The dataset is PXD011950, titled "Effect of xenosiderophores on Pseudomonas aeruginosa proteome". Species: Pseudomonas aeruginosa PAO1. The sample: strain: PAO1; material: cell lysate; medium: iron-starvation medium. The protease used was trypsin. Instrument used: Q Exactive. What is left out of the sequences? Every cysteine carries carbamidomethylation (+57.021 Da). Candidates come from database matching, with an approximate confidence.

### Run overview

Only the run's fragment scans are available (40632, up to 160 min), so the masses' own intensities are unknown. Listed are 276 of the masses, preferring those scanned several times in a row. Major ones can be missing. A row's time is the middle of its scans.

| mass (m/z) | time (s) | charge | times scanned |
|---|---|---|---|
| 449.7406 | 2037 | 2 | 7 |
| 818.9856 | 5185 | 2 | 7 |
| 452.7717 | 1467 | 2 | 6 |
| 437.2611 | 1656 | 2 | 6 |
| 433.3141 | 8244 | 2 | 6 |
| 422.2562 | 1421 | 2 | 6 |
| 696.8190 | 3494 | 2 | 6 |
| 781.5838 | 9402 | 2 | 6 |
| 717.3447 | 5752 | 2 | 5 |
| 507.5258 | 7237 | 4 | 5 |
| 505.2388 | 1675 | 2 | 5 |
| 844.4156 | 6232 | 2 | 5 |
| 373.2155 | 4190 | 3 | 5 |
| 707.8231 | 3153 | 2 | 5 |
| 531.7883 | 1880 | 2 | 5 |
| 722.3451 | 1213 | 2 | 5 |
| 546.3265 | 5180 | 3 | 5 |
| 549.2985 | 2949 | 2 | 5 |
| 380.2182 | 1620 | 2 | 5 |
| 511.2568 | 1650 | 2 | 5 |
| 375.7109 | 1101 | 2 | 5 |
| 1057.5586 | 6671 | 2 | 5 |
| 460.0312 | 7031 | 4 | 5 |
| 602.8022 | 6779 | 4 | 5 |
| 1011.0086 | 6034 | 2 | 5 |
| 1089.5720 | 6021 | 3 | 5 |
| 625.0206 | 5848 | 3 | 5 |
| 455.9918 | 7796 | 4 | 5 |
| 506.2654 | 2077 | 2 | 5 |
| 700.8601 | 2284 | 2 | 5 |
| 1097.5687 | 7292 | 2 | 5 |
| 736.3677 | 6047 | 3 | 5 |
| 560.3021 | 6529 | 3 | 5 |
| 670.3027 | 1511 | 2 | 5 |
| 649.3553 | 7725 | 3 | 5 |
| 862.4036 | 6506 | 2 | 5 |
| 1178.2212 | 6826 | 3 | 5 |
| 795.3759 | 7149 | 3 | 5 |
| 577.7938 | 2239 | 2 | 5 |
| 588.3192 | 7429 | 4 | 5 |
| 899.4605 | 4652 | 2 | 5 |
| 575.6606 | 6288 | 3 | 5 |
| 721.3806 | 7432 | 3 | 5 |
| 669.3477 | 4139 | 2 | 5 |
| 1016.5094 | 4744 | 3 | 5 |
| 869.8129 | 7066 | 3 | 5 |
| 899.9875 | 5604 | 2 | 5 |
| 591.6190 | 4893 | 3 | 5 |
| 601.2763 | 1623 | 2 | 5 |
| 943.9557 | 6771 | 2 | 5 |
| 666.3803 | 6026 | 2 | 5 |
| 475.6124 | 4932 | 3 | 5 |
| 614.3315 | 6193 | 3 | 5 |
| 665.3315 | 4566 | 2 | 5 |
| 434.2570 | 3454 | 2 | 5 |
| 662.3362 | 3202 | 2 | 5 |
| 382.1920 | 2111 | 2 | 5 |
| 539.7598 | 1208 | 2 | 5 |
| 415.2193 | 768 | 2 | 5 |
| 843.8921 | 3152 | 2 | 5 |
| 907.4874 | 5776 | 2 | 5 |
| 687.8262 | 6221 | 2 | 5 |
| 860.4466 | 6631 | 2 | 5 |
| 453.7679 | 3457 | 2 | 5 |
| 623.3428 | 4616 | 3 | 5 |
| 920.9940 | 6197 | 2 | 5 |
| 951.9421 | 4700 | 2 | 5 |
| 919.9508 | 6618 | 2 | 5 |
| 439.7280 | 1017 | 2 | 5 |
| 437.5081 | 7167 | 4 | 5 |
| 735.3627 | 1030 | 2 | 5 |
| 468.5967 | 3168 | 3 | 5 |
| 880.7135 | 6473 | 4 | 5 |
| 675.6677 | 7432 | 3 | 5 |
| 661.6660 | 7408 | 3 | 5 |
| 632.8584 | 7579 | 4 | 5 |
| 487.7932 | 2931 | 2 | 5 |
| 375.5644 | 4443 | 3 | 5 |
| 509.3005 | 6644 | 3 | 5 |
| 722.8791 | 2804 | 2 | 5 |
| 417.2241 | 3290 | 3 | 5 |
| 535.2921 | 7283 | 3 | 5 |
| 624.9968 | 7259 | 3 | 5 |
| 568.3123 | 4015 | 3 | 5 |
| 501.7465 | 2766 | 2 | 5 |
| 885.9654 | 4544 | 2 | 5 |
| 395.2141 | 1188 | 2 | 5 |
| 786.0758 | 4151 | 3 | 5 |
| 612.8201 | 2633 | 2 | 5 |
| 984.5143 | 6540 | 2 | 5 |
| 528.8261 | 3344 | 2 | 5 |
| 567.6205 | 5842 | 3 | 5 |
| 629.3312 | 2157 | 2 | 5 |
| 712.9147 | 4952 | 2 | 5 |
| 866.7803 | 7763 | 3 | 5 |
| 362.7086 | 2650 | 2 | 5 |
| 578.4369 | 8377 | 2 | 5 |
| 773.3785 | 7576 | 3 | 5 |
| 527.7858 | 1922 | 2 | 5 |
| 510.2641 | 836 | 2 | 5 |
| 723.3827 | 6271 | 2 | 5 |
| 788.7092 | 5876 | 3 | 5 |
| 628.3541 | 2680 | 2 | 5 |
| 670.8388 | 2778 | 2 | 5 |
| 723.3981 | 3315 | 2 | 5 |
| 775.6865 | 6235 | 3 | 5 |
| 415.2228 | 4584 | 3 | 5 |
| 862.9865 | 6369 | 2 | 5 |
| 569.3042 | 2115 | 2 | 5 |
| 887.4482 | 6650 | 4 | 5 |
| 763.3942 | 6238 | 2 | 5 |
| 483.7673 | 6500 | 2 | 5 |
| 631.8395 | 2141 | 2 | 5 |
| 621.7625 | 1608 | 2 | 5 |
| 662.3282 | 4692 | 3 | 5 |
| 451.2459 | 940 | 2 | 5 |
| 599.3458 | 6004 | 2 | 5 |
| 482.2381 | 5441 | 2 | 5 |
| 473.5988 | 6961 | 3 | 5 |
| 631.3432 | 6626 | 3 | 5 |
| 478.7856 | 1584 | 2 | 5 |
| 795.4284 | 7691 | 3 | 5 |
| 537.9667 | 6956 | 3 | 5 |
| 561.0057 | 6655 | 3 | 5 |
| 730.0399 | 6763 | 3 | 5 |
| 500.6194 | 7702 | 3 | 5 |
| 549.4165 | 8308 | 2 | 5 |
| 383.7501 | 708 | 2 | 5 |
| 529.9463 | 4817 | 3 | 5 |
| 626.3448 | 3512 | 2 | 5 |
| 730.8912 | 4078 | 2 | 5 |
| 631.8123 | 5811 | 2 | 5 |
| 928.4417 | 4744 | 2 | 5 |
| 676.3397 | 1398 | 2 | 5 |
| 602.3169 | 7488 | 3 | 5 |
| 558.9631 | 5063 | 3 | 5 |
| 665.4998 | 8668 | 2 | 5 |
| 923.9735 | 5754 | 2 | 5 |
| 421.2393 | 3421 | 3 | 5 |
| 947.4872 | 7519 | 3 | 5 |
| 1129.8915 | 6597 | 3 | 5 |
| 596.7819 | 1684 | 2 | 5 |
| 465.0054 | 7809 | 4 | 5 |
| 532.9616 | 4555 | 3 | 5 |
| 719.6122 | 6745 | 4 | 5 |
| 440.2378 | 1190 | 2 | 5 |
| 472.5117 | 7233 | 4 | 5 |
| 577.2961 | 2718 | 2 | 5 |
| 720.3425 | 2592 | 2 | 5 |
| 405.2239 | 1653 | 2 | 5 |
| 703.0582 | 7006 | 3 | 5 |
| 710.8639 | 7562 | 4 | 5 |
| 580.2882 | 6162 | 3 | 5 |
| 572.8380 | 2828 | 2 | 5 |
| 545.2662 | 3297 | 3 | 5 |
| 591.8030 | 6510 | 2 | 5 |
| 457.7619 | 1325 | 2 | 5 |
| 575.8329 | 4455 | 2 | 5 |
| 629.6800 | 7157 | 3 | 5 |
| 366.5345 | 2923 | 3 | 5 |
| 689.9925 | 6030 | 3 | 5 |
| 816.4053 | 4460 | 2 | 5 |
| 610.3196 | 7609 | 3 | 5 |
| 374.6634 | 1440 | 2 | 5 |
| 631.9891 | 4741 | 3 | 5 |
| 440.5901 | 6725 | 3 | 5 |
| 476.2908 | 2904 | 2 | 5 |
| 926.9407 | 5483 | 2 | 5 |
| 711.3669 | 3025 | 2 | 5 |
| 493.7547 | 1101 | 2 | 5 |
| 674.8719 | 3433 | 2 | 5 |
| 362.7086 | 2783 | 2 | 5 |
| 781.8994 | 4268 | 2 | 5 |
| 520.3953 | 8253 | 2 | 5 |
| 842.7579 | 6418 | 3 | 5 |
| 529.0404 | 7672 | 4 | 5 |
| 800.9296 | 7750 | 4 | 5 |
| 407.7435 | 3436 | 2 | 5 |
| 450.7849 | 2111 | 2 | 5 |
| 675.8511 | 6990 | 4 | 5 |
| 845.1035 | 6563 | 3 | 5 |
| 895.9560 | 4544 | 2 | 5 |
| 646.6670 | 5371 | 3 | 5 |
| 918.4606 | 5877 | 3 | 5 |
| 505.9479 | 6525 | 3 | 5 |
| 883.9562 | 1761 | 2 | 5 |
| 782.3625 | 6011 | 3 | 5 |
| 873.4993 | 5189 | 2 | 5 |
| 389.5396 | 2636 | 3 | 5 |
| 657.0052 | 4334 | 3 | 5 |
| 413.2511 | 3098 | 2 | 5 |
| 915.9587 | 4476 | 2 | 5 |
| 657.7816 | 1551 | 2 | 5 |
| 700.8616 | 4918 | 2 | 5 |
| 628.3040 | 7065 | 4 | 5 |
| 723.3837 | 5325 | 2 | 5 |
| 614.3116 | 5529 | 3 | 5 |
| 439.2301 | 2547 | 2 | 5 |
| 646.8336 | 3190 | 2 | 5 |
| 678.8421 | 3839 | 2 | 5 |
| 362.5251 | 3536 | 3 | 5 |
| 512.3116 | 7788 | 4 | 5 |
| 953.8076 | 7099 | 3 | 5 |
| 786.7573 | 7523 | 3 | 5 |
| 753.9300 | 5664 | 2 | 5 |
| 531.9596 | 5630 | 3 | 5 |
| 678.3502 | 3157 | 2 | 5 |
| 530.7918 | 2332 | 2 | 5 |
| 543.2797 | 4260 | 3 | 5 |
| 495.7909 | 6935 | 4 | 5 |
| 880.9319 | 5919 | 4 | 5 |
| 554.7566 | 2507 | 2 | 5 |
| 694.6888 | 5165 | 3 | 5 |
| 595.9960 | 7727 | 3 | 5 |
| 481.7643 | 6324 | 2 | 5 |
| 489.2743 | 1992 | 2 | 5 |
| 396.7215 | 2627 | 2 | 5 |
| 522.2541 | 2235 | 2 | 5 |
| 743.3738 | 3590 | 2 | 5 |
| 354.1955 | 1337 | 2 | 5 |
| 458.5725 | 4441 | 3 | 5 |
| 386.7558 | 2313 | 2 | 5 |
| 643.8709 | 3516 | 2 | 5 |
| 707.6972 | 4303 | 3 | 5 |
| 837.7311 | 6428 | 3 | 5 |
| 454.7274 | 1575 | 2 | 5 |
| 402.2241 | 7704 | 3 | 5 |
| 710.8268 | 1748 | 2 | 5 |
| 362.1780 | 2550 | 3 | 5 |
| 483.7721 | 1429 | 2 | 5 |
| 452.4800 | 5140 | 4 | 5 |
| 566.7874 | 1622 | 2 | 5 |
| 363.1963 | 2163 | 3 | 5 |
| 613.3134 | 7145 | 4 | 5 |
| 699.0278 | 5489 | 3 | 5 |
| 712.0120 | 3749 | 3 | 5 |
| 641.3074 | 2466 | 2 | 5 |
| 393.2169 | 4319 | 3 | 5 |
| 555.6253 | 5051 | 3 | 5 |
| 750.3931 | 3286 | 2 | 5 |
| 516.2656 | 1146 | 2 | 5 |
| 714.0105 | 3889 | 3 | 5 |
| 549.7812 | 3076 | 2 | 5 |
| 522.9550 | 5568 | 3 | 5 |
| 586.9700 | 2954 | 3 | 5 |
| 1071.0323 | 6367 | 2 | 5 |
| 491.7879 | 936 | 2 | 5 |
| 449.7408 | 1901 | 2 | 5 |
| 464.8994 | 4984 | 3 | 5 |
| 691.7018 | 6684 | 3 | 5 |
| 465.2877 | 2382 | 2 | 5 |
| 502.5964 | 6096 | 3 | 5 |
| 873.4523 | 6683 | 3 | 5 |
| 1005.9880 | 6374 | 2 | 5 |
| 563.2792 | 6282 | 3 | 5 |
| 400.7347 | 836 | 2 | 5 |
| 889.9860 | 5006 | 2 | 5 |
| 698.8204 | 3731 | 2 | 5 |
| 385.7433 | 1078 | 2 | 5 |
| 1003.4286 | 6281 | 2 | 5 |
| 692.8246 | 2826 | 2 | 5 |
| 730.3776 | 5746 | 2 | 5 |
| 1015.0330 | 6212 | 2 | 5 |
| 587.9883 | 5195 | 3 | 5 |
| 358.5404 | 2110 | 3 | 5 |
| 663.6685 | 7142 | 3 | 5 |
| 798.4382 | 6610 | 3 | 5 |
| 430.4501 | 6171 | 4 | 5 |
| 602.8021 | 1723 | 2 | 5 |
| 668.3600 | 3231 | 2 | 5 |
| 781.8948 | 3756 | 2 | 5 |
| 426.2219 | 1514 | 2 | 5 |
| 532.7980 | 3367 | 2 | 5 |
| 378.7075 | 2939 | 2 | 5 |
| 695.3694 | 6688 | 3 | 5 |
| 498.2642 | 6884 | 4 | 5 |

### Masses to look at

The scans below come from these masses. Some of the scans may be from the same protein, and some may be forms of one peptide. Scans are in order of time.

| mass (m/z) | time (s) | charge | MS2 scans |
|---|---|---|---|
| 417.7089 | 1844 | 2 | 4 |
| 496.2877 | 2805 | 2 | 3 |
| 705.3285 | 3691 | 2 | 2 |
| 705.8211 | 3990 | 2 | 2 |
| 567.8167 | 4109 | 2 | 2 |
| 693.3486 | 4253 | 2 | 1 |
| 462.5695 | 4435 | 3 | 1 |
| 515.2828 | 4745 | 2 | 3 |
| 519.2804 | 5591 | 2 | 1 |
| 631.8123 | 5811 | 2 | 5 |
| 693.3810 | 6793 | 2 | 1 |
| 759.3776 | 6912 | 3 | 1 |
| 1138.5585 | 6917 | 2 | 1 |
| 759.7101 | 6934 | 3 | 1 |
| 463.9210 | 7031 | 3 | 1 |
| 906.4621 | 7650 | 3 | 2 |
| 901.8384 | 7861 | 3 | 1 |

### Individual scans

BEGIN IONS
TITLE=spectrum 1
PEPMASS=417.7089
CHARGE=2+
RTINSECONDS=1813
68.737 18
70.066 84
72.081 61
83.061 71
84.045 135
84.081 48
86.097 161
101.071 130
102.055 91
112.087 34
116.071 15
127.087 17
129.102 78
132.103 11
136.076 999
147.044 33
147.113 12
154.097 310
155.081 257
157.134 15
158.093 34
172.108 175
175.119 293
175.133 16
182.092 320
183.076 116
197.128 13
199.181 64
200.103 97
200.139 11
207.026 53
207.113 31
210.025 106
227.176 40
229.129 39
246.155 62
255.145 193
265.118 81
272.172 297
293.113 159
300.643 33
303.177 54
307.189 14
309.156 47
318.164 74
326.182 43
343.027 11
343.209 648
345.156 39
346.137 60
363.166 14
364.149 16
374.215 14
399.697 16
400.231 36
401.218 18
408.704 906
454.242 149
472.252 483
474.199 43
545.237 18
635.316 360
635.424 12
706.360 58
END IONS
Top hit: QAYEAPR, 0.99
Protein: PvdL (pvdL, Q9I157)
Peak identities: 70.07 is imm. P, 84.05 is imm. E-H2O, 101.07 is a_1, 102.06 is imm. E, 112.09 is imm. R-NH3, 136.08 is imm. Y, 158.09 is y_1-NH3, 172.11 is a_2, 175.12 is y_1, 182.09 is b_2-H2O, 183.08 is b_2-NH3, 200.10 is b_2, 255.15 is y_2-NH3, 265.12 is int. YE-CO, 272.17 is y_2, 293.11 is int. YE, 309.16 is y_5-H2O^2, 318.16 is y_5^2, 326.18 is y_3-NH3, 343.21 is y_3, 345.16 is b_3-H2O, 346.14 is b_3-NH3, 363.17 is b_3, 364.15 is int. AYE, 408.70 is parent-H2O^2, 454.24 is y_4-H2O, 472.25 is y_4, 474.20 is b_4-H2O, 545.24 is b_5-H2O, 635.32 is y_5

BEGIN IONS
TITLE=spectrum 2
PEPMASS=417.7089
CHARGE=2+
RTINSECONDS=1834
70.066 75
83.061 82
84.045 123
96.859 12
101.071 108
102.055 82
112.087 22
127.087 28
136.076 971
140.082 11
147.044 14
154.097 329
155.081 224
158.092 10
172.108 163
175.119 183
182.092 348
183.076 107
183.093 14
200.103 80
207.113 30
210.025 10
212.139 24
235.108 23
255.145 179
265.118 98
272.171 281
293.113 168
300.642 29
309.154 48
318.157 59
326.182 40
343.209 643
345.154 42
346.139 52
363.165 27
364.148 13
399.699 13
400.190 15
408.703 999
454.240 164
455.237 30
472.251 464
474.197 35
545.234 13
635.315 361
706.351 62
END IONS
Same precursor as scan 1 and at about the same time. Recurring here: that scan's b_2, b_3, y_1, y_2, y_3, y_4 and y_5.
Top hit: QAYEAPR, 0.99
Protein: PvdL (pvdL, Q9I157)
Peak identities: 70.07 is imm. P, 84.05 is imm. E-H2O, 101.07 is a_1, 102.06 is imm. E, 112.09 is imm. R-NH3, 136.08 is imm. Y, 158.09 is y_1-NH3, 172.11 is a_2, 175.12 is y_1, 182.09 is b_2-H2O, 183.08 is b_2-NH3, 200.10 is b_2, 207.11 is int. AY-CO, 235.11 is int. AY, 255.15 is y_2-NH3, 265.12 is int. YE-CO, 272.17 is y_2, 293.11 is int. YE, 309.15 is y_5-H2O^2, 326.18 is y_3-NH3, 343.21 is y_3, 345.15 is b_3-H2O, 346.14 is b_3-NH3, 363.17 is b_3, 364.15 is int. AYE, 408.70 is parent-H2O^2, 454.24 is y_4-H2O, 472.25 is y_4, 474.20 is b_4-H2O, 545.23 is b_5-H2O, 635.32 is y_5, 706.35 is y_6

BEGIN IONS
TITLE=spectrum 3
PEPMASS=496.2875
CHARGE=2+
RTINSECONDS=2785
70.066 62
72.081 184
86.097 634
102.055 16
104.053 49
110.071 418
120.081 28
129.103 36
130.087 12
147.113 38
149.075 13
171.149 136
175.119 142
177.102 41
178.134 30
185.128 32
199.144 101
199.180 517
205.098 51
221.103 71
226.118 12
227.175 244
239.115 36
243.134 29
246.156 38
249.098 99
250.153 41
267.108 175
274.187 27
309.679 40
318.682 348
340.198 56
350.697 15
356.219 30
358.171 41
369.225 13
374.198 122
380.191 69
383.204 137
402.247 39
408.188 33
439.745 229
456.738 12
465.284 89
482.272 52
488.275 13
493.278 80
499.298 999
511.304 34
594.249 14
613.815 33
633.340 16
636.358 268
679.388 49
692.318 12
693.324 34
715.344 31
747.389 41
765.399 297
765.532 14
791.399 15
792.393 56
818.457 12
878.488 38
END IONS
Top hit: LLEHPQVR, 0.99
Protein: PvdL (pvdL, Q9I157)
Peak identities: 70.07 is imm. P, 72.08 is imm. V, 86.10 is imm. L/I, 102.06 is imm. E, 110.07 is imm. H, 175.12 is y_1, 199.18 is a_2, 226.12 is int. PQ, 227.18 is b_2, 239.12 is int. EH-CO, 243.13 is int. LE, 249.10 is int. EH-H2O, 250.15 is y_4^2, 267.11 is int. EH, 274.19 is y_2, 318.68 is y_5^2, 356.22 is b_3, 374.20 is y_6-H2O^2, 380.19 is int. LEH, 383.20 is y_6^2, 402.25 is y_3, 439.75 is y_7^2, 465.28 is a_4, 482.27 is y_4-NH3, 493.28 is b_4, 499.30 is y_4, 636.36 is y_5, 747.39 is y_6-H2O, 765.40 is y_6, 878.49 is y_7

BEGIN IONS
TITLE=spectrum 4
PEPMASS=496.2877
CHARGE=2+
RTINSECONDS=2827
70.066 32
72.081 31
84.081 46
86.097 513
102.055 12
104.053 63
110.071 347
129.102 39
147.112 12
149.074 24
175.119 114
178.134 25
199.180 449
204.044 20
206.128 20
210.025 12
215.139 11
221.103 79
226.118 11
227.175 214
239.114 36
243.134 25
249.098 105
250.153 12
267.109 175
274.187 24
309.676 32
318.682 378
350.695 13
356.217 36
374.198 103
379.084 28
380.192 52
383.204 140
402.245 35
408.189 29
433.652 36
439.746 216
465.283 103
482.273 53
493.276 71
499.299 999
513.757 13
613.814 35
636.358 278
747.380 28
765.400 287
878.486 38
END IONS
The same precursor as scan 3. Recurring here: that scan's y_4, y_4^2, y_5, y_5^2, y_6, y_6^2, y_7 and y_7^2.
Top hit: LLEHPQVR, 0.99
Protein: PvdL (pvdL, Q9I157)
Peak identities: 70.07 is imm. P, 72.08 is imm. V, 86.10 is imm. L/I, 102.06 is imm. E, 110.07 is imm. H, 175.12 is y_1, 199.18 is a_2, 215.14 is int. LE-CO, 226.12 is int. PQ, 227.18 is b_2, 239.11 is int. EH-CO, 243.13 is int. LE, 249.10 is int. EH-H2O, 250.15 is y_4^2, 267.11 is int. EH, 274.19 is y_2, 318.68 is y_5^2, 350.70 is b_6-H2O^2, 356.22 is b_3, 374.20 is y_6-H2O^2, 380.19 is int. LEH, 383.20 is y_6^2, 402.25 is y_3, 439.75 is y_7^2, 465.28 is a_4, 482.27 is y_4-NH3, 493.28 is b_4, 499.30 is y_4, 636.36 is y_5, 765.40 is y_6, 878.49 is y_7

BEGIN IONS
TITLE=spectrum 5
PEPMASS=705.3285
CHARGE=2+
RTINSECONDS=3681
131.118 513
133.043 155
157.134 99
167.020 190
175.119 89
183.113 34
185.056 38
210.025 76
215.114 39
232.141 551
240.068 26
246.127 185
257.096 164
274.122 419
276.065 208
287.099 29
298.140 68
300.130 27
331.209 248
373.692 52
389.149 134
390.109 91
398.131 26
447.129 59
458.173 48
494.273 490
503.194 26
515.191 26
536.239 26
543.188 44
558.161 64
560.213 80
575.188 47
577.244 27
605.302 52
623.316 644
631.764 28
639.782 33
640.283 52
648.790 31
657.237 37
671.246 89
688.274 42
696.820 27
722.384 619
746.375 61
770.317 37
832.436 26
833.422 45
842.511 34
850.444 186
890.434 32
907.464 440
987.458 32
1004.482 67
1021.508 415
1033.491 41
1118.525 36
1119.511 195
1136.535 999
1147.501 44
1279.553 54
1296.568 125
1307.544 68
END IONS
Top hit: LCDNGQVEYVGR, 0.99
Protein: PvdL (pvdL, Q9I157)
Peak identities: 133.04 is imm. C(cam), 175.12 is y_1, 215.11 is y_2-NH3, 232.14 is y_2, 246.13 is a_2, 274.12 is b_2, 276.07 is int. CD, 287.10 is int. DNG, 300.13 is int. NGQ, 331.21 is y_3, 389.15 is b_3, 390.11 is int. CDN, 447.13 is int. CDNG, 494.27 is y_4, 503.19 is b_4, 543.19 is b_5-NH3, 560.21 is b_5, 605.30 is y_5-H2O, 623.32 is y_5, 639.78 is y_11-H2O^2, 640.28 is y_11-H2O^2 iso1, 648.79 is y_11^2, 671.25 is b_6-NH3, 688.27 is b_6, 696.82 is parent-NH3^2, 722.38 is y_6, 770.32 is b_7-NH3, 832.44 is y_7-H2O, 833.42 is y_7-NH3, 850.44 is y_7, 890.43 is y_8-NH3, 907.46 is y_8, 1004.48 is y_9-NH3, 1021.51 is y_9, 1118.53 is y_10-H2O, 1119.51 is y_10-NH3, 1136.54 is y_10, 1296.57 is y_11

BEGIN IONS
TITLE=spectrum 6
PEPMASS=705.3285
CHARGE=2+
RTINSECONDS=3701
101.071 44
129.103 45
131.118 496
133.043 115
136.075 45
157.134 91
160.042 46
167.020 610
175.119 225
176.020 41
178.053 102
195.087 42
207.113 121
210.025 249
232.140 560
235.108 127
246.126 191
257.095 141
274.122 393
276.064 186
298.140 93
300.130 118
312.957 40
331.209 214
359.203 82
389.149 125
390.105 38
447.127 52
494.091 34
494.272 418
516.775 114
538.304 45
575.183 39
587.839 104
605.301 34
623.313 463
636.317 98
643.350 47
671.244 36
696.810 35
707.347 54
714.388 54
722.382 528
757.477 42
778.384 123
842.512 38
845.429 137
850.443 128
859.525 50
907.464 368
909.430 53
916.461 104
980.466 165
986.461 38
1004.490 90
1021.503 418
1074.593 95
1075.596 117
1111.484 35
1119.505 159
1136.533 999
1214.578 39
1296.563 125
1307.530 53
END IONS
The same precursor as scan 5 and at about the same time. The peaks in common include that scan's y_4, y_5, y_6, y_7, y_8, y_9, y_10 and y_11.
Top hit: LCDNGQVEYVGR, 0.99
Protein: PvdL (pvdL, Q9I157)
Peak identities: 101.07 is imm. Q, 133.04 is imm. C(cam), 136.08 is imm. Y, 175.12 is y_1, 232.14 is y_2, 246.13 is a_2, 274.12 is b_2, 276.06 is int. CD, 331.21 is y_3, 389.15 is b_3, 390.11 is int. CDN, 447.13 is int. CDNG, 494.27 is y_4, 605.30 is y_5-H2O, 623.31 is y_5, 671.24 is b_6-NH3, 696.81 is parent-NH3^2, 722.38 is y_6, 850.44 is y_7, 907.46 is y_8, 1021.50 is y_9, 1119.51 is y_10-NH3, 1136.53 is y_10, 1296.56 is y_11
Probable co-eluting peptide: GNQMAMAAGSAVM(ox)R/2 at m/z 705.82, with 300.13 is b_3, 636.32 is y_6, 707.35 is y_7, 778.38 is y_8, 909.43 is y_9, 980.47 is y_10

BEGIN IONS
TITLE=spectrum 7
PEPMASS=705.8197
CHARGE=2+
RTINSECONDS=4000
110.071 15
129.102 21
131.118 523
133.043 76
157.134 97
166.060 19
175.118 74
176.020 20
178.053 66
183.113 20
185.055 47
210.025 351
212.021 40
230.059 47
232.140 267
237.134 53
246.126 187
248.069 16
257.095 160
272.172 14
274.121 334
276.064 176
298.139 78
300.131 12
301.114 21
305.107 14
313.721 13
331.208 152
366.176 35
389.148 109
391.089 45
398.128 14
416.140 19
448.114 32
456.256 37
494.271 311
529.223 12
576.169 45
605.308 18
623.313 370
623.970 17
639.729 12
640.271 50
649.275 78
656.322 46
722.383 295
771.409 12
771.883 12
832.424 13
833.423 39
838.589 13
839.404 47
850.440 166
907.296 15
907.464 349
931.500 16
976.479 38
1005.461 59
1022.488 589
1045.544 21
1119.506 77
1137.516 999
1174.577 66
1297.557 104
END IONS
Compared with scan 5, the neutral mass is about 0.98 Da heavier. Shared peaks include that scan's y_1, y_2, y_3, y_4, y_5, y_6, y_7 and y_8. Moved by the same mass, divided by the ion's charge: that scan's y_9 to 1022.49, y_10 to 1137.52, y_11^2 to 649.28.
Top hit: LCDN(deam)GQVEYVGR, 0.99
Protein: PvdL (pvdL, Q9I157)
Peak identities: 133.04 is imm. C(cam), 175.12 is y_1, 232.14 is y_2, 246.13 is a_2, 248.07 is int. CD-CO, 274.12 is b_2, 276.06 is int. CD, 301.11 is int. N(deam)GQ, 331.21 is y_3, 389.15 is b_3, 391.09 is int. CDN(deam), 416.14 is int. DN(deam)GQ, 448.11 is int. CDN(deam)G, 494.27 is y_4, 605.31 is y_5-H2O, 623.31 is y_5, 640.27 is y_11-H2O^2, 649.28 is y_11^2, 722.38 is y_6, 832.42 is y_7-H2O, 850.44 is y_7, 907.46 is y_8, 1005.46 is y_9-NH3, 1022.49 is y_9, 1119.51 is y_10-H2O, 1137.52 is y_10

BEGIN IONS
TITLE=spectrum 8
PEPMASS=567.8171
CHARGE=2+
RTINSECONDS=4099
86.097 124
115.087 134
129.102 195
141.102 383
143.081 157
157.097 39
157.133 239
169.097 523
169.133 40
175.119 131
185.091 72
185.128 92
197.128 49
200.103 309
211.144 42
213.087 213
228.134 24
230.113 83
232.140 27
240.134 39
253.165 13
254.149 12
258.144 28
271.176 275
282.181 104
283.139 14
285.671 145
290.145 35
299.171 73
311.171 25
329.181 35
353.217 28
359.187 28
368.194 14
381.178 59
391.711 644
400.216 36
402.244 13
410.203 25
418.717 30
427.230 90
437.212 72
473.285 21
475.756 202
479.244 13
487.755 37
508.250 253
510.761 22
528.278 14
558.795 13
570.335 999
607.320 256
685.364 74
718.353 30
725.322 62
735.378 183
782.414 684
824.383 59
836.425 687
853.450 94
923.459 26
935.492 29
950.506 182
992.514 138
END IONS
Top hit: ALPAPDPALNR, 0.99
Protein: PvdL (pvdL, Q9I157)
Peak identities: 86.10 is imm. L/I, 141.10 is int. PA-CO, 157.13 is a_2, 169.10 is int. PA, 175.12 is y_1, 185.09 is int. PD-CO, 185.13 is b_2, 211.14 is int. LP, 213.09 is int. PD, 228.13 is int. LN, 282.18 is b_3, 285.67 is y_5^2, 353.22 is b_4, 381.18 is int. PAPD, 391.71 is y_7^2, 402.24 is y_3, 418.72 is y_8-NH3^2, 427.23 is y_8^2, 473.29 is y_4, 475.76 is y_9^2, 570.34 is y_5, 685.36 is y_6, 782.41 is y_7, 836.43 is y_8-NH3, 853.45 is y_8, 950.51 is y_9
Probable co-eluting peptide: AAGVTQVAFDR/2 at m/z 567.80, with 143.08 is b_2, 200.10 is b_3, 290.15 is y_2, 299.17 is b_4, 400.22 is b_5, 437.21 is y_3, 508.25 is y_4, 528.28 is b_6, 607.32 is y_5, 735.38 is y_6, 935.49 is y_8, 992.51 is y_9

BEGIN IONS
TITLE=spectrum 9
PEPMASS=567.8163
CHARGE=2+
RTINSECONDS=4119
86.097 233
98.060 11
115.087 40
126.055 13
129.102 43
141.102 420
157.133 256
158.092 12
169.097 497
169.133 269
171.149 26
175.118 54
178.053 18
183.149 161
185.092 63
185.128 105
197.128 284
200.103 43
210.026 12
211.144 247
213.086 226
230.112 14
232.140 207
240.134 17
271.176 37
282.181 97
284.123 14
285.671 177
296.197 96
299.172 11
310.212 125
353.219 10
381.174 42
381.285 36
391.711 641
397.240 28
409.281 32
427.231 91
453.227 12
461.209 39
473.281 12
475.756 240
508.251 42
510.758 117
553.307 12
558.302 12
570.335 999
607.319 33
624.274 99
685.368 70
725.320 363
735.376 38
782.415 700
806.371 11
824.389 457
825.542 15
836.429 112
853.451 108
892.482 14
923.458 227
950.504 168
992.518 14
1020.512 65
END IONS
Same precursor as scan 8 and at about the same time. Shared peaks include that scan's y_5^2, y_6, y_7, y_7^2, y_8, y_8^2, y_9 and y_9^2.
Top hit: ALPAPDPALNR, 0.99
Protein: PvdL (pvdL, Q9I157)
Peak identities: 86.10 is imm. L/I, 141.10 is int. PA-CO, 157.13 is a_2, 158.09 is y_1-NH3, 169.10 is int. PA, 175.12 is y_1, 185.09 is int. PD-CO, 185.13 is b_2, 213.09 is int. PD, 282.18 is b_3, 284.12 is int. APD, 285.67 is y_5^2, 299.17 is int. ALN, 353.22 is b_4, 381.17 is int. PAPD, 391.71 is y_7^2, 427.23 is y_8^2, 473.28 is y_4, 475.76 is y_9^2, 553.31 is y_5-NH3, 570.34 is y_5, 685.37 is y_6, 782.42 is y_7, 836.43 is y_8-NH3, 853.45 is y_8, 950.50 is y_9
Probable co-eluting peptide: LPVVTYNDGR/2 at m/z 567.30, with 211.14 is b_2, 232.14 is y_2, 310.21 is b_3, 409.28 is b_4, 461.21 is y_4, 624.27 is y_5, 725.32 is y_6, 824.39 is y_7, 923.46 is y_8, 1020.51 is y_9

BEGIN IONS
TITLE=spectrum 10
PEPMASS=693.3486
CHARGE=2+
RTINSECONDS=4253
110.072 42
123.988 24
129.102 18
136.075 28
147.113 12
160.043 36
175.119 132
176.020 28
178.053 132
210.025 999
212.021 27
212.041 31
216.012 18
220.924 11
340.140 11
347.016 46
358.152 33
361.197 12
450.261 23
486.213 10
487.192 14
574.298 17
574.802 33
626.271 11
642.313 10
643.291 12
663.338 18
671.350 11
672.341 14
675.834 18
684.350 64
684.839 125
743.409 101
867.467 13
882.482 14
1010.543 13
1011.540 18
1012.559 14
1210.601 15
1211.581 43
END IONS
Top hit: GYHERPALSAER, 0.90
Protein: PvdL (pvdL, Q9I157)
Peak identities: 110.07 is imm. H, 136.08 is imm. Y, 175.12 is y_1, 340.14 is b_3-H2O, 358.15 is b_3, 450.26 is y_8^2, 487.19 is b_4, 574.30 is y_10-H2O^2, 574.80 is y_10-NH3^2, 626.27 is b_5-NH3, 643.29 is b_5, 684.35 is parent-H2O^2, 684.84 is parent-NH3^2, 743.41 is y_7, 882.48 is y_8-NH3, 1010.54 is y_9-H2O, 1011.54 is y_9-NH3, 1211.58 is b_11

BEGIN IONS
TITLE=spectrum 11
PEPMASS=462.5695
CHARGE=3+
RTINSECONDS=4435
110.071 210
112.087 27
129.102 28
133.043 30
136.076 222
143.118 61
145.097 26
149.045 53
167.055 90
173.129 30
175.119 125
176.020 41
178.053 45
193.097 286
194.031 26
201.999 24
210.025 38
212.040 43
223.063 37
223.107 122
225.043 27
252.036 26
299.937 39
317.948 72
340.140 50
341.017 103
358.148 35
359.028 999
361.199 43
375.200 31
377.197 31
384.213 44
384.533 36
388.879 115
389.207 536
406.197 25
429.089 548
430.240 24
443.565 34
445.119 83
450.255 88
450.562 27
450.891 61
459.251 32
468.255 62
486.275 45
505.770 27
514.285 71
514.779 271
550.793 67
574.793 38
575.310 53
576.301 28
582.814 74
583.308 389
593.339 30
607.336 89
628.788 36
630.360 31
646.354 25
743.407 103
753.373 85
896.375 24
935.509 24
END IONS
The same neutral mass as scan 10, in a different charge state, but 3 min later. Shared peaks include that scan's b_3, y_1, y_7 and y_8^2.
Top hit: GYHERPALSAER, 0.99
Protein: PvdL (pvdL, Q9I157)
Peak identities: 110.07 is imm. H, 112.09 is imm. R-NH3, 136.08 is imm. Y, 175.12 is y_1, 193.10 is a_2, 223.11 is y_4-NH3^2, 340.14 is b_3-H2O, 358.15 is b_3, 375.20 is y_3, 389.21 is y_10^3, 406.20 is b_7^2, 443.57 is y_11^3, 450.26 is y_8^2, 505.77 is y_9-H2O^2, 514.78 is y_9^2, 574.79 is y_10-NH3^2, 575.31 is y_5, 583.31 is y_10^2, 646.35 is y_6, 743.41 is y_7

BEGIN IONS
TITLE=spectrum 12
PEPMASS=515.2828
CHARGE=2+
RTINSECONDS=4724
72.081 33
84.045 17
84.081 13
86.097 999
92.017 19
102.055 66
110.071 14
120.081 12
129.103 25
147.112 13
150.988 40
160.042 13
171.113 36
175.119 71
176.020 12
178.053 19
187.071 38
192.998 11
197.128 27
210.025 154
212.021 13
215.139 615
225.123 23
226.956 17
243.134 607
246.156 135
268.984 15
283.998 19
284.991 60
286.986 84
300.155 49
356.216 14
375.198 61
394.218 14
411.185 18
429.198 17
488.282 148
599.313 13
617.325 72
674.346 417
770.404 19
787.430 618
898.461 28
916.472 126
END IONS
Top hit: IELGEIEAR, 0.50; or LELGEIEAR, 0.50
The sequence fits with Ile and with Leu.
Protein: PvdL (pvdL, Q9I157)
Peak identities (best match): 84.05 is imm. E-H2O, 86.10 is imm. L/I, 102.06 is imm. E, 171.11 is int. LG, 175.12 is y_1, 187.07 is int. GE, 215.14 is a_2, 225.12 is b_2-H2O, 243.13 is b_2, 246.16 is y_2, 300.16 is int. ELG, 356.22 is b_3, 375.20 is y_3, 394.22 is y_7^2, 429.20 is int. ELGE, 488.28 is y_4, 599.31 is y_5-H2O, 617.33 is y_5, 674.35 is y_6, 770.40 is y_7-NH3, 787.43 is y_7, 898.46 is y_8-H2O, 916.47 is y_8

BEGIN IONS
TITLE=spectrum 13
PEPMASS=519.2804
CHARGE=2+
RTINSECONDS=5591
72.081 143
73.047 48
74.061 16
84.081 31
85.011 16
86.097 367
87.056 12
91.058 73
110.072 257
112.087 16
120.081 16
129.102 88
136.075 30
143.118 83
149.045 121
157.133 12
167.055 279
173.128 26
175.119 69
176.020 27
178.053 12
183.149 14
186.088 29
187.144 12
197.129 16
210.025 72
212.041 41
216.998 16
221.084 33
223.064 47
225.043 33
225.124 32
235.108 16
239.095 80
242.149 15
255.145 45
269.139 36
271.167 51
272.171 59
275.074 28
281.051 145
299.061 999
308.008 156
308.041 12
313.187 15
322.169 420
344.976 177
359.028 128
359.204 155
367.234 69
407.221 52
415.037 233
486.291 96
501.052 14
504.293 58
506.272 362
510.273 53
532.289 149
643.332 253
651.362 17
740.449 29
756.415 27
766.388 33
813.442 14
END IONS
Top hit: (pyro)-QLGIHFSPR, 0.99
Protein: PvdL (pvdL, Q9I157)
Peak identities: 86.10 is imm. L/I, 110.07 is imm. H, 112.09 is imm. R-NH3, 120.08 is imm. F, 175.12 is y_1, 197.13 is a_2, 225.12 is b_2, 255.15 is y_2-NH3, 272.17 is y_2, 322.17 is y_5^2, 359.20 is y_3, 407.22 is y_7^2, 504.29 is a_5, 506.27 is y_4, 510.27 is parent-H2O^2, 532.29 is b_5, 643.33 is y_5, 756.42 is y_6, 766.39 is b_7, 813.44 is y_7

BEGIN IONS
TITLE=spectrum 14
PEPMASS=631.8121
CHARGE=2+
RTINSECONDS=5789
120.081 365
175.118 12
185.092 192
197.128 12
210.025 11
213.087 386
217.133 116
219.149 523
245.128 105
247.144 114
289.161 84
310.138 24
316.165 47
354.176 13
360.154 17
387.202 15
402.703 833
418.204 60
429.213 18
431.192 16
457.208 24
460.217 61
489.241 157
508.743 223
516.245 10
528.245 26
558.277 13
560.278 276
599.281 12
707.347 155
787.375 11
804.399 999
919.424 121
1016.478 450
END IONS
Top hit: FVPDPFAAEGGR, 0.99
Protein: PvdL (pvdL, Q9I157)
Peak identities: 120.08 is imm. F, 175.12 is y_1, 185.09 is int. PD-CO, 197.13 is int. VP, 213.09 is int. PD, 217.13 is int. PF-CO, 219.15 is a_2, 245.13 is int. PF, 247.14 is b_2, 289.16 is y_3, 310.14 is int. PDP, 316.17 is int. PFA, 354.18 is y_7^2, 360.15 is int. DPF, 387.20 is int. PFAA, 402.70 is y_8^2, 418.20 is y_4, 431.19 is int. DPFA, 457.21 is int. PDPF, 460.22 is y_9^2, 489.24 is y_5, 508.74 is y_10^2, 516.25 is int. PFAAE, 528.25 is int. PDPFA, 558.28 is y_11^2, 560.28 is y_6, 599.28 is int. PDPFAA, 707.35 is y_7, 787.38 is y_8-NH3, 804.40 is y_8, 919.42 is y_9, 1016.48 is y_10

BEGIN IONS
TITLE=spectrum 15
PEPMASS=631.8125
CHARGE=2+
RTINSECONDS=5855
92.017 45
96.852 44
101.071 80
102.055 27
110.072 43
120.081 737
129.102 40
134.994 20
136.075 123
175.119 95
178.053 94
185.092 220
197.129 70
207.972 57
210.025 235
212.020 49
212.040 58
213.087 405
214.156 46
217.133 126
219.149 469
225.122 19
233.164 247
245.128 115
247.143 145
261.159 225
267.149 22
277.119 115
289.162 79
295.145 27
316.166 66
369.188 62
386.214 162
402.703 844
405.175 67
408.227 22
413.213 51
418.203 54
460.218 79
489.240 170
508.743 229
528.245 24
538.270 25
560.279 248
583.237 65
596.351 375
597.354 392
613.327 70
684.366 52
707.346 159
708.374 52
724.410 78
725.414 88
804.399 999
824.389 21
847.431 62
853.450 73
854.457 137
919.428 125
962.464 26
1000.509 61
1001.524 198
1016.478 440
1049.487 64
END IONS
Same precursor as scan 14. The peaks in common include scan 14's y_6, y_7, y_8, y_8^2, y_9, y_9^2, y_10 and y_10^2.
Top hit: FVPDPFAAEGGR, 0.99
Protein: PvdL (pvdL, Q9I157)
Peak identities: 102.06 is imm. E, 120.08 is imm. F, 175.12 is y_1, 185.09 is int. PD-CO, 197.13 is int. VP, 213.09 is int. PD, 217.13 is int. PF-CO, 219.15 is a_2, 245.13 is int. PF, 247.14 is b_2, 289.16 is y_3, 316.17 is int. PFA, 402.70 is y_8^2, 418.20 is y_4, 460.22 is y_9^2, 489.24 is y_5, 508.74 is y_10^2, 528.25 is int. PDPFA, 538.27 is b_5-H2O, 560.28 is y_6, 707.35 is y_7, 804.40 is y_8, 919.43 is y_9, 1016.48 is y_10
Probable co-eluting peptide: LFFEQPIPNR/2 at m/z 630.84, with 261.16 is b_2, 386.21 is y_3, 408.23 is b_3, 596.35 is y_5, 724.41 is y_6, 853.45 is y_7

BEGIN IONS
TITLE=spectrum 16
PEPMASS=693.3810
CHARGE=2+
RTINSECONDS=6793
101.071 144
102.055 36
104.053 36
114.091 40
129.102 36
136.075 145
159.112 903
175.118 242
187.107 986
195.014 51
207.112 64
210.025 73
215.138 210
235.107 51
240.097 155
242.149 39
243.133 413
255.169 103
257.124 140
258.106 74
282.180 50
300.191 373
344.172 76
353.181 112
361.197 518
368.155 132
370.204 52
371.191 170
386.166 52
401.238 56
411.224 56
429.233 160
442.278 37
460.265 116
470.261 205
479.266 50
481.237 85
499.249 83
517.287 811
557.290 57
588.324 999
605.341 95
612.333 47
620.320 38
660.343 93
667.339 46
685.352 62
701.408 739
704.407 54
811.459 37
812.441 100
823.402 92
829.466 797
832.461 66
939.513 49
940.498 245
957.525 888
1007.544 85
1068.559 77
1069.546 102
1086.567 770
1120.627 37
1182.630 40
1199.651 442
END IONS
Top hit: SVLEQQLAGVWR, 0.99
Protein: PvdL (pvdL, Q9I157)
Peak identities: 101.07 is imm. Q, 102.06 is imm. E, 159.11 is a_2, 175.12 is y_1, 187.11 is b_2, 215.14 is int. LE-CO, 240.10 is int. EQ-H2O, 242.15 is int. QL, 243.13 is int. LE, 257.12 is int. QQ, 258.11 is int. EQ, 282.18 is b_3-H2O, 300.19 is b_3, 344.17 is y_2-NH3, 353.18 is int. LEQ-H2O, 361.20 is y_2, 368.16 is int. EQQ-H2O, 371.19 is int. LEQ, 386.17 is int. EQQ, 401.24 is a_4, 411.22 is b_4-H2O, 429.23 is b_4, 460.27 is y_3, 470.26 is int. VLEQ, 479.27 is y_8^2, 499.25 is int. LEQQ, 517.29 is y_4, 557.29 is b_5, 588.32 is y_5, 667.34 is b_6-H2O, 685.35 is b_6, 701.41 is y_6, 812.44 is y_7-NH3, 829.47 is y_7, 940.50 is y_8-NH3, 957.53 is y_8, 1007.54 is b_10-H2O, 1068.56 is y_9-H2O, 1069.55 is y_9-NH3, 1086.57 is y_9, 1182.63 is y_10-NH3, 1199.65 is y_10

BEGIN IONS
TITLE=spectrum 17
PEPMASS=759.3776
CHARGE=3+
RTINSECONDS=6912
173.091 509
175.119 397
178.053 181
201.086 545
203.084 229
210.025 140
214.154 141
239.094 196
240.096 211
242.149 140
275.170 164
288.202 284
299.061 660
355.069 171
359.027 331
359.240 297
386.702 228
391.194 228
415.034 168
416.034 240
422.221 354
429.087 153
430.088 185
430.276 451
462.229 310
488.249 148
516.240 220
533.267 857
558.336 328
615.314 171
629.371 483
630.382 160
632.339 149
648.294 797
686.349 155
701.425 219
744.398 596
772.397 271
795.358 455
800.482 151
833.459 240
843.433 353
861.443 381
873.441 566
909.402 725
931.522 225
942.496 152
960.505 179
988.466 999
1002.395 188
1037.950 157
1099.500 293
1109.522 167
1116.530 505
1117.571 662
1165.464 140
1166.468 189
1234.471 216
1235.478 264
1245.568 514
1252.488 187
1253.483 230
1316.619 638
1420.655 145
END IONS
Top hit: QLAGYVASAVAEQDEDAQAALR, 0.99
Protein: PvdL (pvdL, Q9I157)
Peak identities: 173.09 is int. AE-CO, 175.12 is y_1, 201.09 is int. AE, 214.15 is a_2, 242.15 is b_2, 288.20 is y_2, 359.24 is y_3, 391.19 is int. AGYV, 430.28 is y_4, 516.24 is b_5-NH3, 533.27 is b_5, 558.34 is y_5, 615.31 is b_6-NH3, 629.37 is y_6, 632.34 is b_6, 686.35 is b_7-NH3, 744.40 is y_7, 772.40 is b_8-H2O, 843.43 is b_9-H2O, 861.44 is b_9, 873.44 is y_8, 942.50 is b_10-H2O, 960.51 is b_10, 988.47 is y_9, 1099.50 is y_10-NH3, 1116.53 is y_10, 1245.57 is y_11
Probable co-eluting peptide: AMAQGEMVAELIAGK/2 at m/z 759.89, with 203.08 is b_2, 275.17 is y_3, 630.38 is y_6, 800.48 is y_8, 931.52 is y_9

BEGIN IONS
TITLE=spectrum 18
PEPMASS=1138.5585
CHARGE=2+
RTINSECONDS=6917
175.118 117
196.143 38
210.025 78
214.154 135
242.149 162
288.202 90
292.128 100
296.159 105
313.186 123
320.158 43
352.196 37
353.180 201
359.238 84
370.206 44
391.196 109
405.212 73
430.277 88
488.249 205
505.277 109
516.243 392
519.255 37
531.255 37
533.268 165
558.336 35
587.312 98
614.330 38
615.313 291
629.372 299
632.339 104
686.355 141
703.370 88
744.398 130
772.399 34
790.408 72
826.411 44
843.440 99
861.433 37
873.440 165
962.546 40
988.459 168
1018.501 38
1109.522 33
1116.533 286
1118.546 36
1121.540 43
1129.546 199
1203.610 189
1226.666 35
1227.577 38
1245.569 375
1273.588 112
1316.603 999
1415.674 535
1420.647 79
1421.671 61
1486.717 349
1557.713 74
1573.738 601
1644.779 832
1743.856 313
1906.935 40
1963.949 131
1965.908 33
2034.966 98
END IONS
The same neutral mass as scan 17, in a different charge state and at about the same time. Shared peaks include scan 17's y_4, y_5, y_6, y_7, y_8, y_9, y_10 and y_11.
Top hit: QLAGYVASAVAEQDEDAQAALR, 0.99
Protein: PvdL (pvdL, Q9I157)
Peak identities: 175.12 is y_1, 214.15 is a_2, 242.15 is b_2, 288.20 is y_2, 292.13 is int. AGY, 296.16 is b_3-NH3, 313.19 is b_3, 320.16 is int. GYV, 352.20 is b_4-H2O, 353.18 is b_4-NH3, 359.24 is y_3, 370.21 is b_4, 391.20 is int. AGYV, 405.21 is int. LAGY, 430.28 is y_4, 505.28 is a_5, 516.24 is b_5-NH3, 533.27 is b_5, 558.34 is y_5, 614.33 is b_6-H2O, 615.31 is b_6-NH3, 629.37 is y_6, 632.34 is b_6, 686.36 is b_7-NH3, 703.37 is b_7, 744.40 is y_7, 772.40 is b_8-H2O, 790.41 is b_8, 843.44 is b_9-H2O, 873.44 is y_8, 988.46 is y_9, 1116.53 is y_10, 1129.55 is parent-H2O^2, 1245.57 is y_11, 1316.60 is y_12, 1415.67 is y_13, 1486.72 is y_14, 1573.74 is y_15, 1644.78 is y_16, 1743.86 is y_17, 1963.95 is y_19, 2034.97 is y_20

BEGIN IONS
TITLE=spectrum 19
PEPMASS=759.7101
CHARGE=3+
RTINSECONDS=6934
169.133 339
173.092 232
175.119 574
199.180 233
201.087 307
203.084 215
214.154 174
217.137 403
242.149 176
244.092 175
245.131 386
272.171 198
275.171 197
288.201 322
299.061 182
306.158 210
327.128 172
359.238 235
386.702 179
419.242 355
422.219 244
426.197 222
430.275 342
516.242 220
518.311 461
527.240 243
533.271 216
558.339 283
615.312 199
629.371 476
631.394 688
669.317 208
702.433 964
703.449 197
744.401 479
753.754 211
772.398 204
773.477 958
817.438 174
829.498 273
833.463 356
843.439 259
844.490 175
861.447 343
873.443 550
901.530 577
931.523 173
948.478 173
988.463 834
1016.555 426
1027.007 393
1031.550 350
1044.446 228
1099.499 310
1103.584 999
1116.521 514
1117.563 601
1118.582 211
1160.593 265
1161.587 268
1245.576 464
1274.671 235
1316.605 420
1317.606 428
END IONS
Top hit: QLAGYVASAVAEQDEDAQAALR with an M+1 precursor, 0.99
Protein: PvdL (pvdL, Q9I157)
Peak identities: 175.12 is y_1, 214.15 is a_2, 242.15 is b_2, 288.20 is y_2, 359.24 is y_3, 430.28 is y_4, 516.24 is b_5-NH3, 533.27 is b_5, 558.34 is y_5, 615.31 is b_6-NH3, 629.37 is y_6, 744.40 is y_7, 772.40 is b_8-H2O, 843.44 is b_9-H2O, 861.45 is b_9, 873.44 is y_8, 988.46 is y_9, 1031.55 is b_11, 1099.50 is y_10-NH3, 1116.52 is y_10, 1160.59 is b_12, 1161.59 is b_12 iso1, 1245.58 is y_11, 1316.61 is y_12, 1317.61 is y_12 iso1

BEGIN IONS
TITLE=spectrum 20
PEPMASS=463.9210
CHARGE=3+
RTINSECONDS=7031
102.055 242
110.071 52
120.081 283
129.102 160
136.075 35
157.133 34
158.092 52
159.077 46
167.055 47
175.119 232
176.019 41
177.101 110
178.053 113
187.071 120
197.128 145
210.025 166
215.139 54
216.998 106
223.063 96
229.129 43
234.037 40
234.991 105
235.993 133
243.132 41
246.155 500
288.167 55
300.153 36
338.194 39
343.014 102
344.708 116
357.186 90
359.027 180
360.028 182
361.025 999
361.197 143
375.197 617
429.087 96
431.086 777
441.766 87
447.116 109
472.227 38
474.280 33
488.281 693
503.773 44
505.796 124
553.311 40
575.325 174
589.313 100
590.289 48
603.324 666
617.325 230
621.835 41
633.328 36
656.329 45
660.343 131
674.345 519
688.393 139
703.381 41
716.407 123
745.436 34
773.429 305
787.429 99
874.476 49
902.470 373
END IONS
Top hit: GFRIELGEIEAR, 0.99
Protein: PvdL (pvdL, Q9I157)
Peak identities: 102.06 is imm. E, 120.08 is imm. F, 158.09 is y_1-NH3, 159.08 is int. GE-CO, 175.12 is y_1, 177.10 is a_2, 187.07 is int. GE, 215.14 is int. IE-CO, 229.13 is y_2-NH3, 243.13 is int. IE, 246.16 is y_2, 300.15 is int. ELG, 357.19 is y_3-H2O, 361.20 is b_3, 375.20 is y_3, 474.28 is b_4, 488.28 is y_4, 575.33 is a_5, 603.32 is b_5, 617.33 is y_5, 656.33 is y_6-H2O, 674.35 is y_6, 716.41 is b_6, 745.44 is a_7, 773.43 is b_7, 787.43 is y_7, 874.48 is a_8, 902.47 is b_8

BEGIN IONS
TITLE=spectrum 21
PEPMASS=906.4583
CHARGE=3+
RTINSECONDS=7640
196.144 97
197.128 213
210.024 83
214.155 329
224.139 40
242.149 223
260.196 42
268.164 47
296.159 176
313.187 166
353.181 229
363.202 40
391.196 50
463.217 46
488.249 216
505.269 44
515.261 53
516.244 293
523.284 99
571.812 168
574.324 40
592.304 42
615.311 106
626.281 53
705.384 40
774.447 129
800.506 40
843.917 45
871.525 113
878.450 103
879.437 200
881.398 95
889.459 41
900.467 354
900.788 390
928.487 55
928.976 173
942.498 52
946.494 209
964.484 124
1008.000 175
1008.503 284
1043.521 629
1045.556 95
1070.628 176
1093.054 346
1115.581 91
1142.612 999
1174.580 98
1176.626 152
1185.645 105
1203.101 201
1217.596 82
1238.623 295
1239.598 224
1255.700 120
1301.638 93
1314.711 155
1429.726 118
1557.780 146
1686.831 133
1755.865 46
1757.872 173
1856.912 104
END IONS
Relative to scan 17, the neutral mass is about 441.24 Da heavier. The peaks in common include scan 17's b_2. Shifted by that mass: scan 17's y_4 to 871.53 (y_8 here), y_6 to 1070.63 (y_10 here), y_7 to 1185.65 (y_11 here), y_8 to 1314.71 (y_12 here), y_9 to 1429.73 (y_13 here).
Top hit: QLAGYVASAVAEQDEDAQAALREALK, 0.90
Protein: PvdL (pvdL, Q9I157)
Peak identities: 214.16 is a_2, 224.14 is b_2-H2O, 242.15 is b_2, 260.20 is y_2, 296.16 is b_3-NH3, 313.19 is b_3, 353.18 is b_4-NH3, 391.20 is int. AGYV, 515.26 is b_5-H2O, 516.24 is b_5-NH3, 615.31 is b_6-NH3, 800.51 is y_7, 843.92 is y_15^2, 871.53 is y_8, 879.44 is y_16^2, 900.47 is parent-H2O^3, 900.79 is parent-NH3^3, 928.98 is y_17^2, 942.50 is b_10-H2O, 964.48 is y_18^2, 1008.00 is y_19^2, 1008.50 is y_19^2 iso1, 1043.52 is y_20^2, 1070.63 is y_10, 1093.05 is y_21^2, 1174.58 is y_22^2, 1185.65 is y_11, 1203.10 is y_23^2, 1238.62 is y_24^2, 1314.71 is y_12, 1429.73 is y_13, 1557.78 is y_14, 1686.83 is y_15, 1757.87 is y_16, 1856.91 is y_17

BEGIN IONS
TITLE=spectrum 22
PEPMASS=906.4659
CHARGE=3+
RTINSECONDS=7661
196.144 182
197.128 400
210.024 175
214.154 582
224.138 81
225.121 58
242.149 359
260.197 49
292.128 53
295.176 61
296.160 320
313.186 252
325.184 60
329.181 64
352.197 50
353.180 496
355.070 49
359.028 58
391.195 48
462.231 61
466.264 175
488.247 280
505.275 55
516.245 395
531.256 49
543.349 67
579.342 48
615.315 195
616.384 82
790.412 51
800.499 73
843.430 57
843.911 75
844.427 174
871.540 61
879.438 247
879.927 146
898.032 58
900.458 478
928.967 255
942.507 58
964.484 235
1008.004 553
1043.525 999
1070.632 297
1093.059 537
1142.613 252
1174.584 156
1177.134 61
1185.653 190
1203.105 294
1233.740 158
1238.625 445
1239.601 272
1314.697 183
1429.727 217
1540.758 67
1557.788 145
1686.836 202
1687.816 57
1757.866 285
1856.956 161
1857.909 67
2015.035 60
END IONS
Same precursor as scan 21 and at about the same time. Recurring here: that scan's y_17^2, y_18^2, y_19^2, y_20^2, y_21^2, y_22^2, y_23^2 and y_24^2.
Top hit: QLAGYVASAVAEQDEDAQAALREALK, 0.99
Protein: PvdL (pvdL, Q9I157)
Peak identities: 214.15 is a_2, 224.14 is b_2-H2O, 225.12 is b_2-NH3, 242.15 is b_2, 260.20 is y_2, 292.13 is int. AGY, 295.18 is b_3-H2O, 296.16 is b_3-NH3, 313.19 is b_3, 329.18 is int. VASA, 352.20 is b_4-H2O, 353.18 is b_4-NH3, 391.20 is int. AGYV, 516.25 is b_5-NH3, 615.32 is b_6-NH3, 616.38 is y_5, 790.41 is b_8, 800.50 is y_7, 843.43 is b_9-H2O, 843.91 is y_15^2, 844.43 is b_9-NH3, 871.54 is y_8, 879.44 is y_16^2, 900.46 is parent-H2O^3, 928.97 is y_17^2, 942.51 is b_10-H2O, 964.48 is y_18^2, 1008.00 is y_19^2, 1043.53 is y_20^2, 1070.63 is y_10, 1093.06 is y_21^2, 1174.58 is y_22^2, 1185.65 is y_11, 1203.11 is y_23^2, 1238.63 is y_24^2, 1314.70 is y_12, 1429.73 is y_13, 1540.76 is y_14-NH3, 1557.79 is y_14, 1686.84 is y_15, 1757.87 is y_16, 1856.96 is y_17, 2015.04 is y_19

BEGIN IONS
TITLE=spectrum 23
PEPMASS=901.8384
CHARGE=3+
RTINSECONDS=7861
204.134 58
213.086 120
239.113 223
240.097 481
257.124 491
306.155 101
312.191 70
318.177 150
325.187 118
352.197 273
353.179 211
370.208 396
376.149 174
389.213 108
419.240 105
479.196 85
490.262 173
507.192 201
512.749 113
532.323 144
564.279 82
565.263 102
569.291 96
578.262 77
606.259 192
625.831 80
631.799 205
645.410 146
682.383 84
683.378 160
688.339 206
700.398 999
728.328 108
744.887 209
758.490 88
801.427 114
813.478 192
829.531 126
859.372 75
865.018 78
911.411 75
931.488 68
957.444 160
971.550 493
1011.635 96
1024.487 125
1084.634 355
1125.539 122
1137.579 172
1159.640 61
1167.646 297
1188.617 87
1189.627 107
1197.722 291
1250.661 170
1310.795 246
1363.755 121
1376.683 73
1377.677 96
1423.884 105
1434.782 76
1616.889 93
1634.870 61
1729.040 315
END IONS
Top hit: QQLPDYMVPAHLLLLASLPLTANGK, 0.99
Protein: PvdL (pvdL, Q9I157)
Peak identities: 204.13 is y_2, 213.09 is int. PD, 239.11 is b_2-H2O, 240.10 is b_2-NH3, 257.12 is b_2, 306.16 is int. PAH, 312.19 is int. PLT, 318.18 is y_3, 352.20 is b_3-H2O, 353.18 is b_3-NH3, 370.21 is b_3, 376.15 is int. PDY, 389.21 is y_4, 419.24 is int. PAHL, 490.26 is y_5, 507.19 is int. PDYM, 532.32 is int. PAHLL, 564.28 is b_5-H2O, 565.26 is b_5-NH3, 606.26 is int. PDYMV, 631.80 is b_11-H2O^2, 645.41 is int. PAHLLL, 682.38 is y_7-H2O, 688.34 is b_12-H2O^2, 700.40 is y_7, 728.33 is b_6-NH3, 744.89 is b_13-H2O^2, 801.43 is b_14-H2O^2, 813.48 is y_8, 859.37 is b_7-NH3, 865.02 is y_17^2, 957.44 is b_8-H2O, 971.55 is y_10, 1084.63 is y_11, 1125.54 is b_10-H2O, 1167.65 is y_22^2, 1197.72 is y_12, 1310.80 is y_13, 1423.88 is y_14, 1729.04 is y_17

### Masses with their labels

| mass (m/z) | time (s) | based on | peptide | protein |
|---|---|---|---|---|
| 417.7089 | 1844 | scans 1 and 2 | QAYEAPR | pvdL |
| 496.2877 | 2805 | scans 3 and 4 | LLEHPQVR | pvdL |
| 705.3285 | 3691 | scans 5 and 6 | LCDNGQVEYVGR | pvdL |
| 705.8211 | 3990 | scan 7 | LCDN(deam)GQVEYVGR | pvdL |
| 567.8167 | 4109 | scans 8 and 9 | ALPAPDPALNR | pvdL |
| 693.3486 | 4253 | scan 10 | GYHERPALSAER | pvdL |
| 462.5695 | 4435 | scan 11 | GYHERPALSAER | pvdL |
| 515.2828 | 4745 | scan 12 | IELGEIEAR (I or L uncertain) | pvdL |
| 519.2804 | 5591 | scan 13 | (pyro)-QLGIHFSPR | pvdL |
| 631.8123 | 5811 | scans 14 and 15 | FVPDPFAAEGGR | pvdL |
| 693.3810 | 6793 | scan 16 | SVLEQQLAGVWR | pvdL |
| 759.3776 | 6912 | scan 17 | QLAGYVASAVAEQDEDAQAALR | pvdL |
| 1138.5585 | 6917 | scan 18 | QLAGYVASAVAEQDEDAQAALR | pvdL |
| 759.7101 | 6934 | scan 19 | QLAGYVASAVAEQDEDAQAALR with an M+1 precursor | pvdL |
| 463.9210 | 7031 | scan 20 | GFRIELGEIEAR | pvdL |
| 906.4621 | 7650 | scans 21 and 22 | QLAGYVASAVAEQDEDAQAALREALK | pvdL |
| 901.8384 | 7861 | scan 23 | QQLPDYMVPAHLLLLASLPLTANGK | pvdL |

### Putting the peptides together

- Scans 1, 2, 3, 4, 5, 6, 7, 8, 9, 10, 11, 12, 13, 14, 15, 16, 17, 18, 19, 20, 21, 22 and 23: 13 peptides of PvdL (pvdL, Q9I157). These scans cover residues 2543-2566, 2576-2587, 2596-2615, 2629-2654, 2659-2683, 2688-2717 and 2750-2758 of its 4342 residues.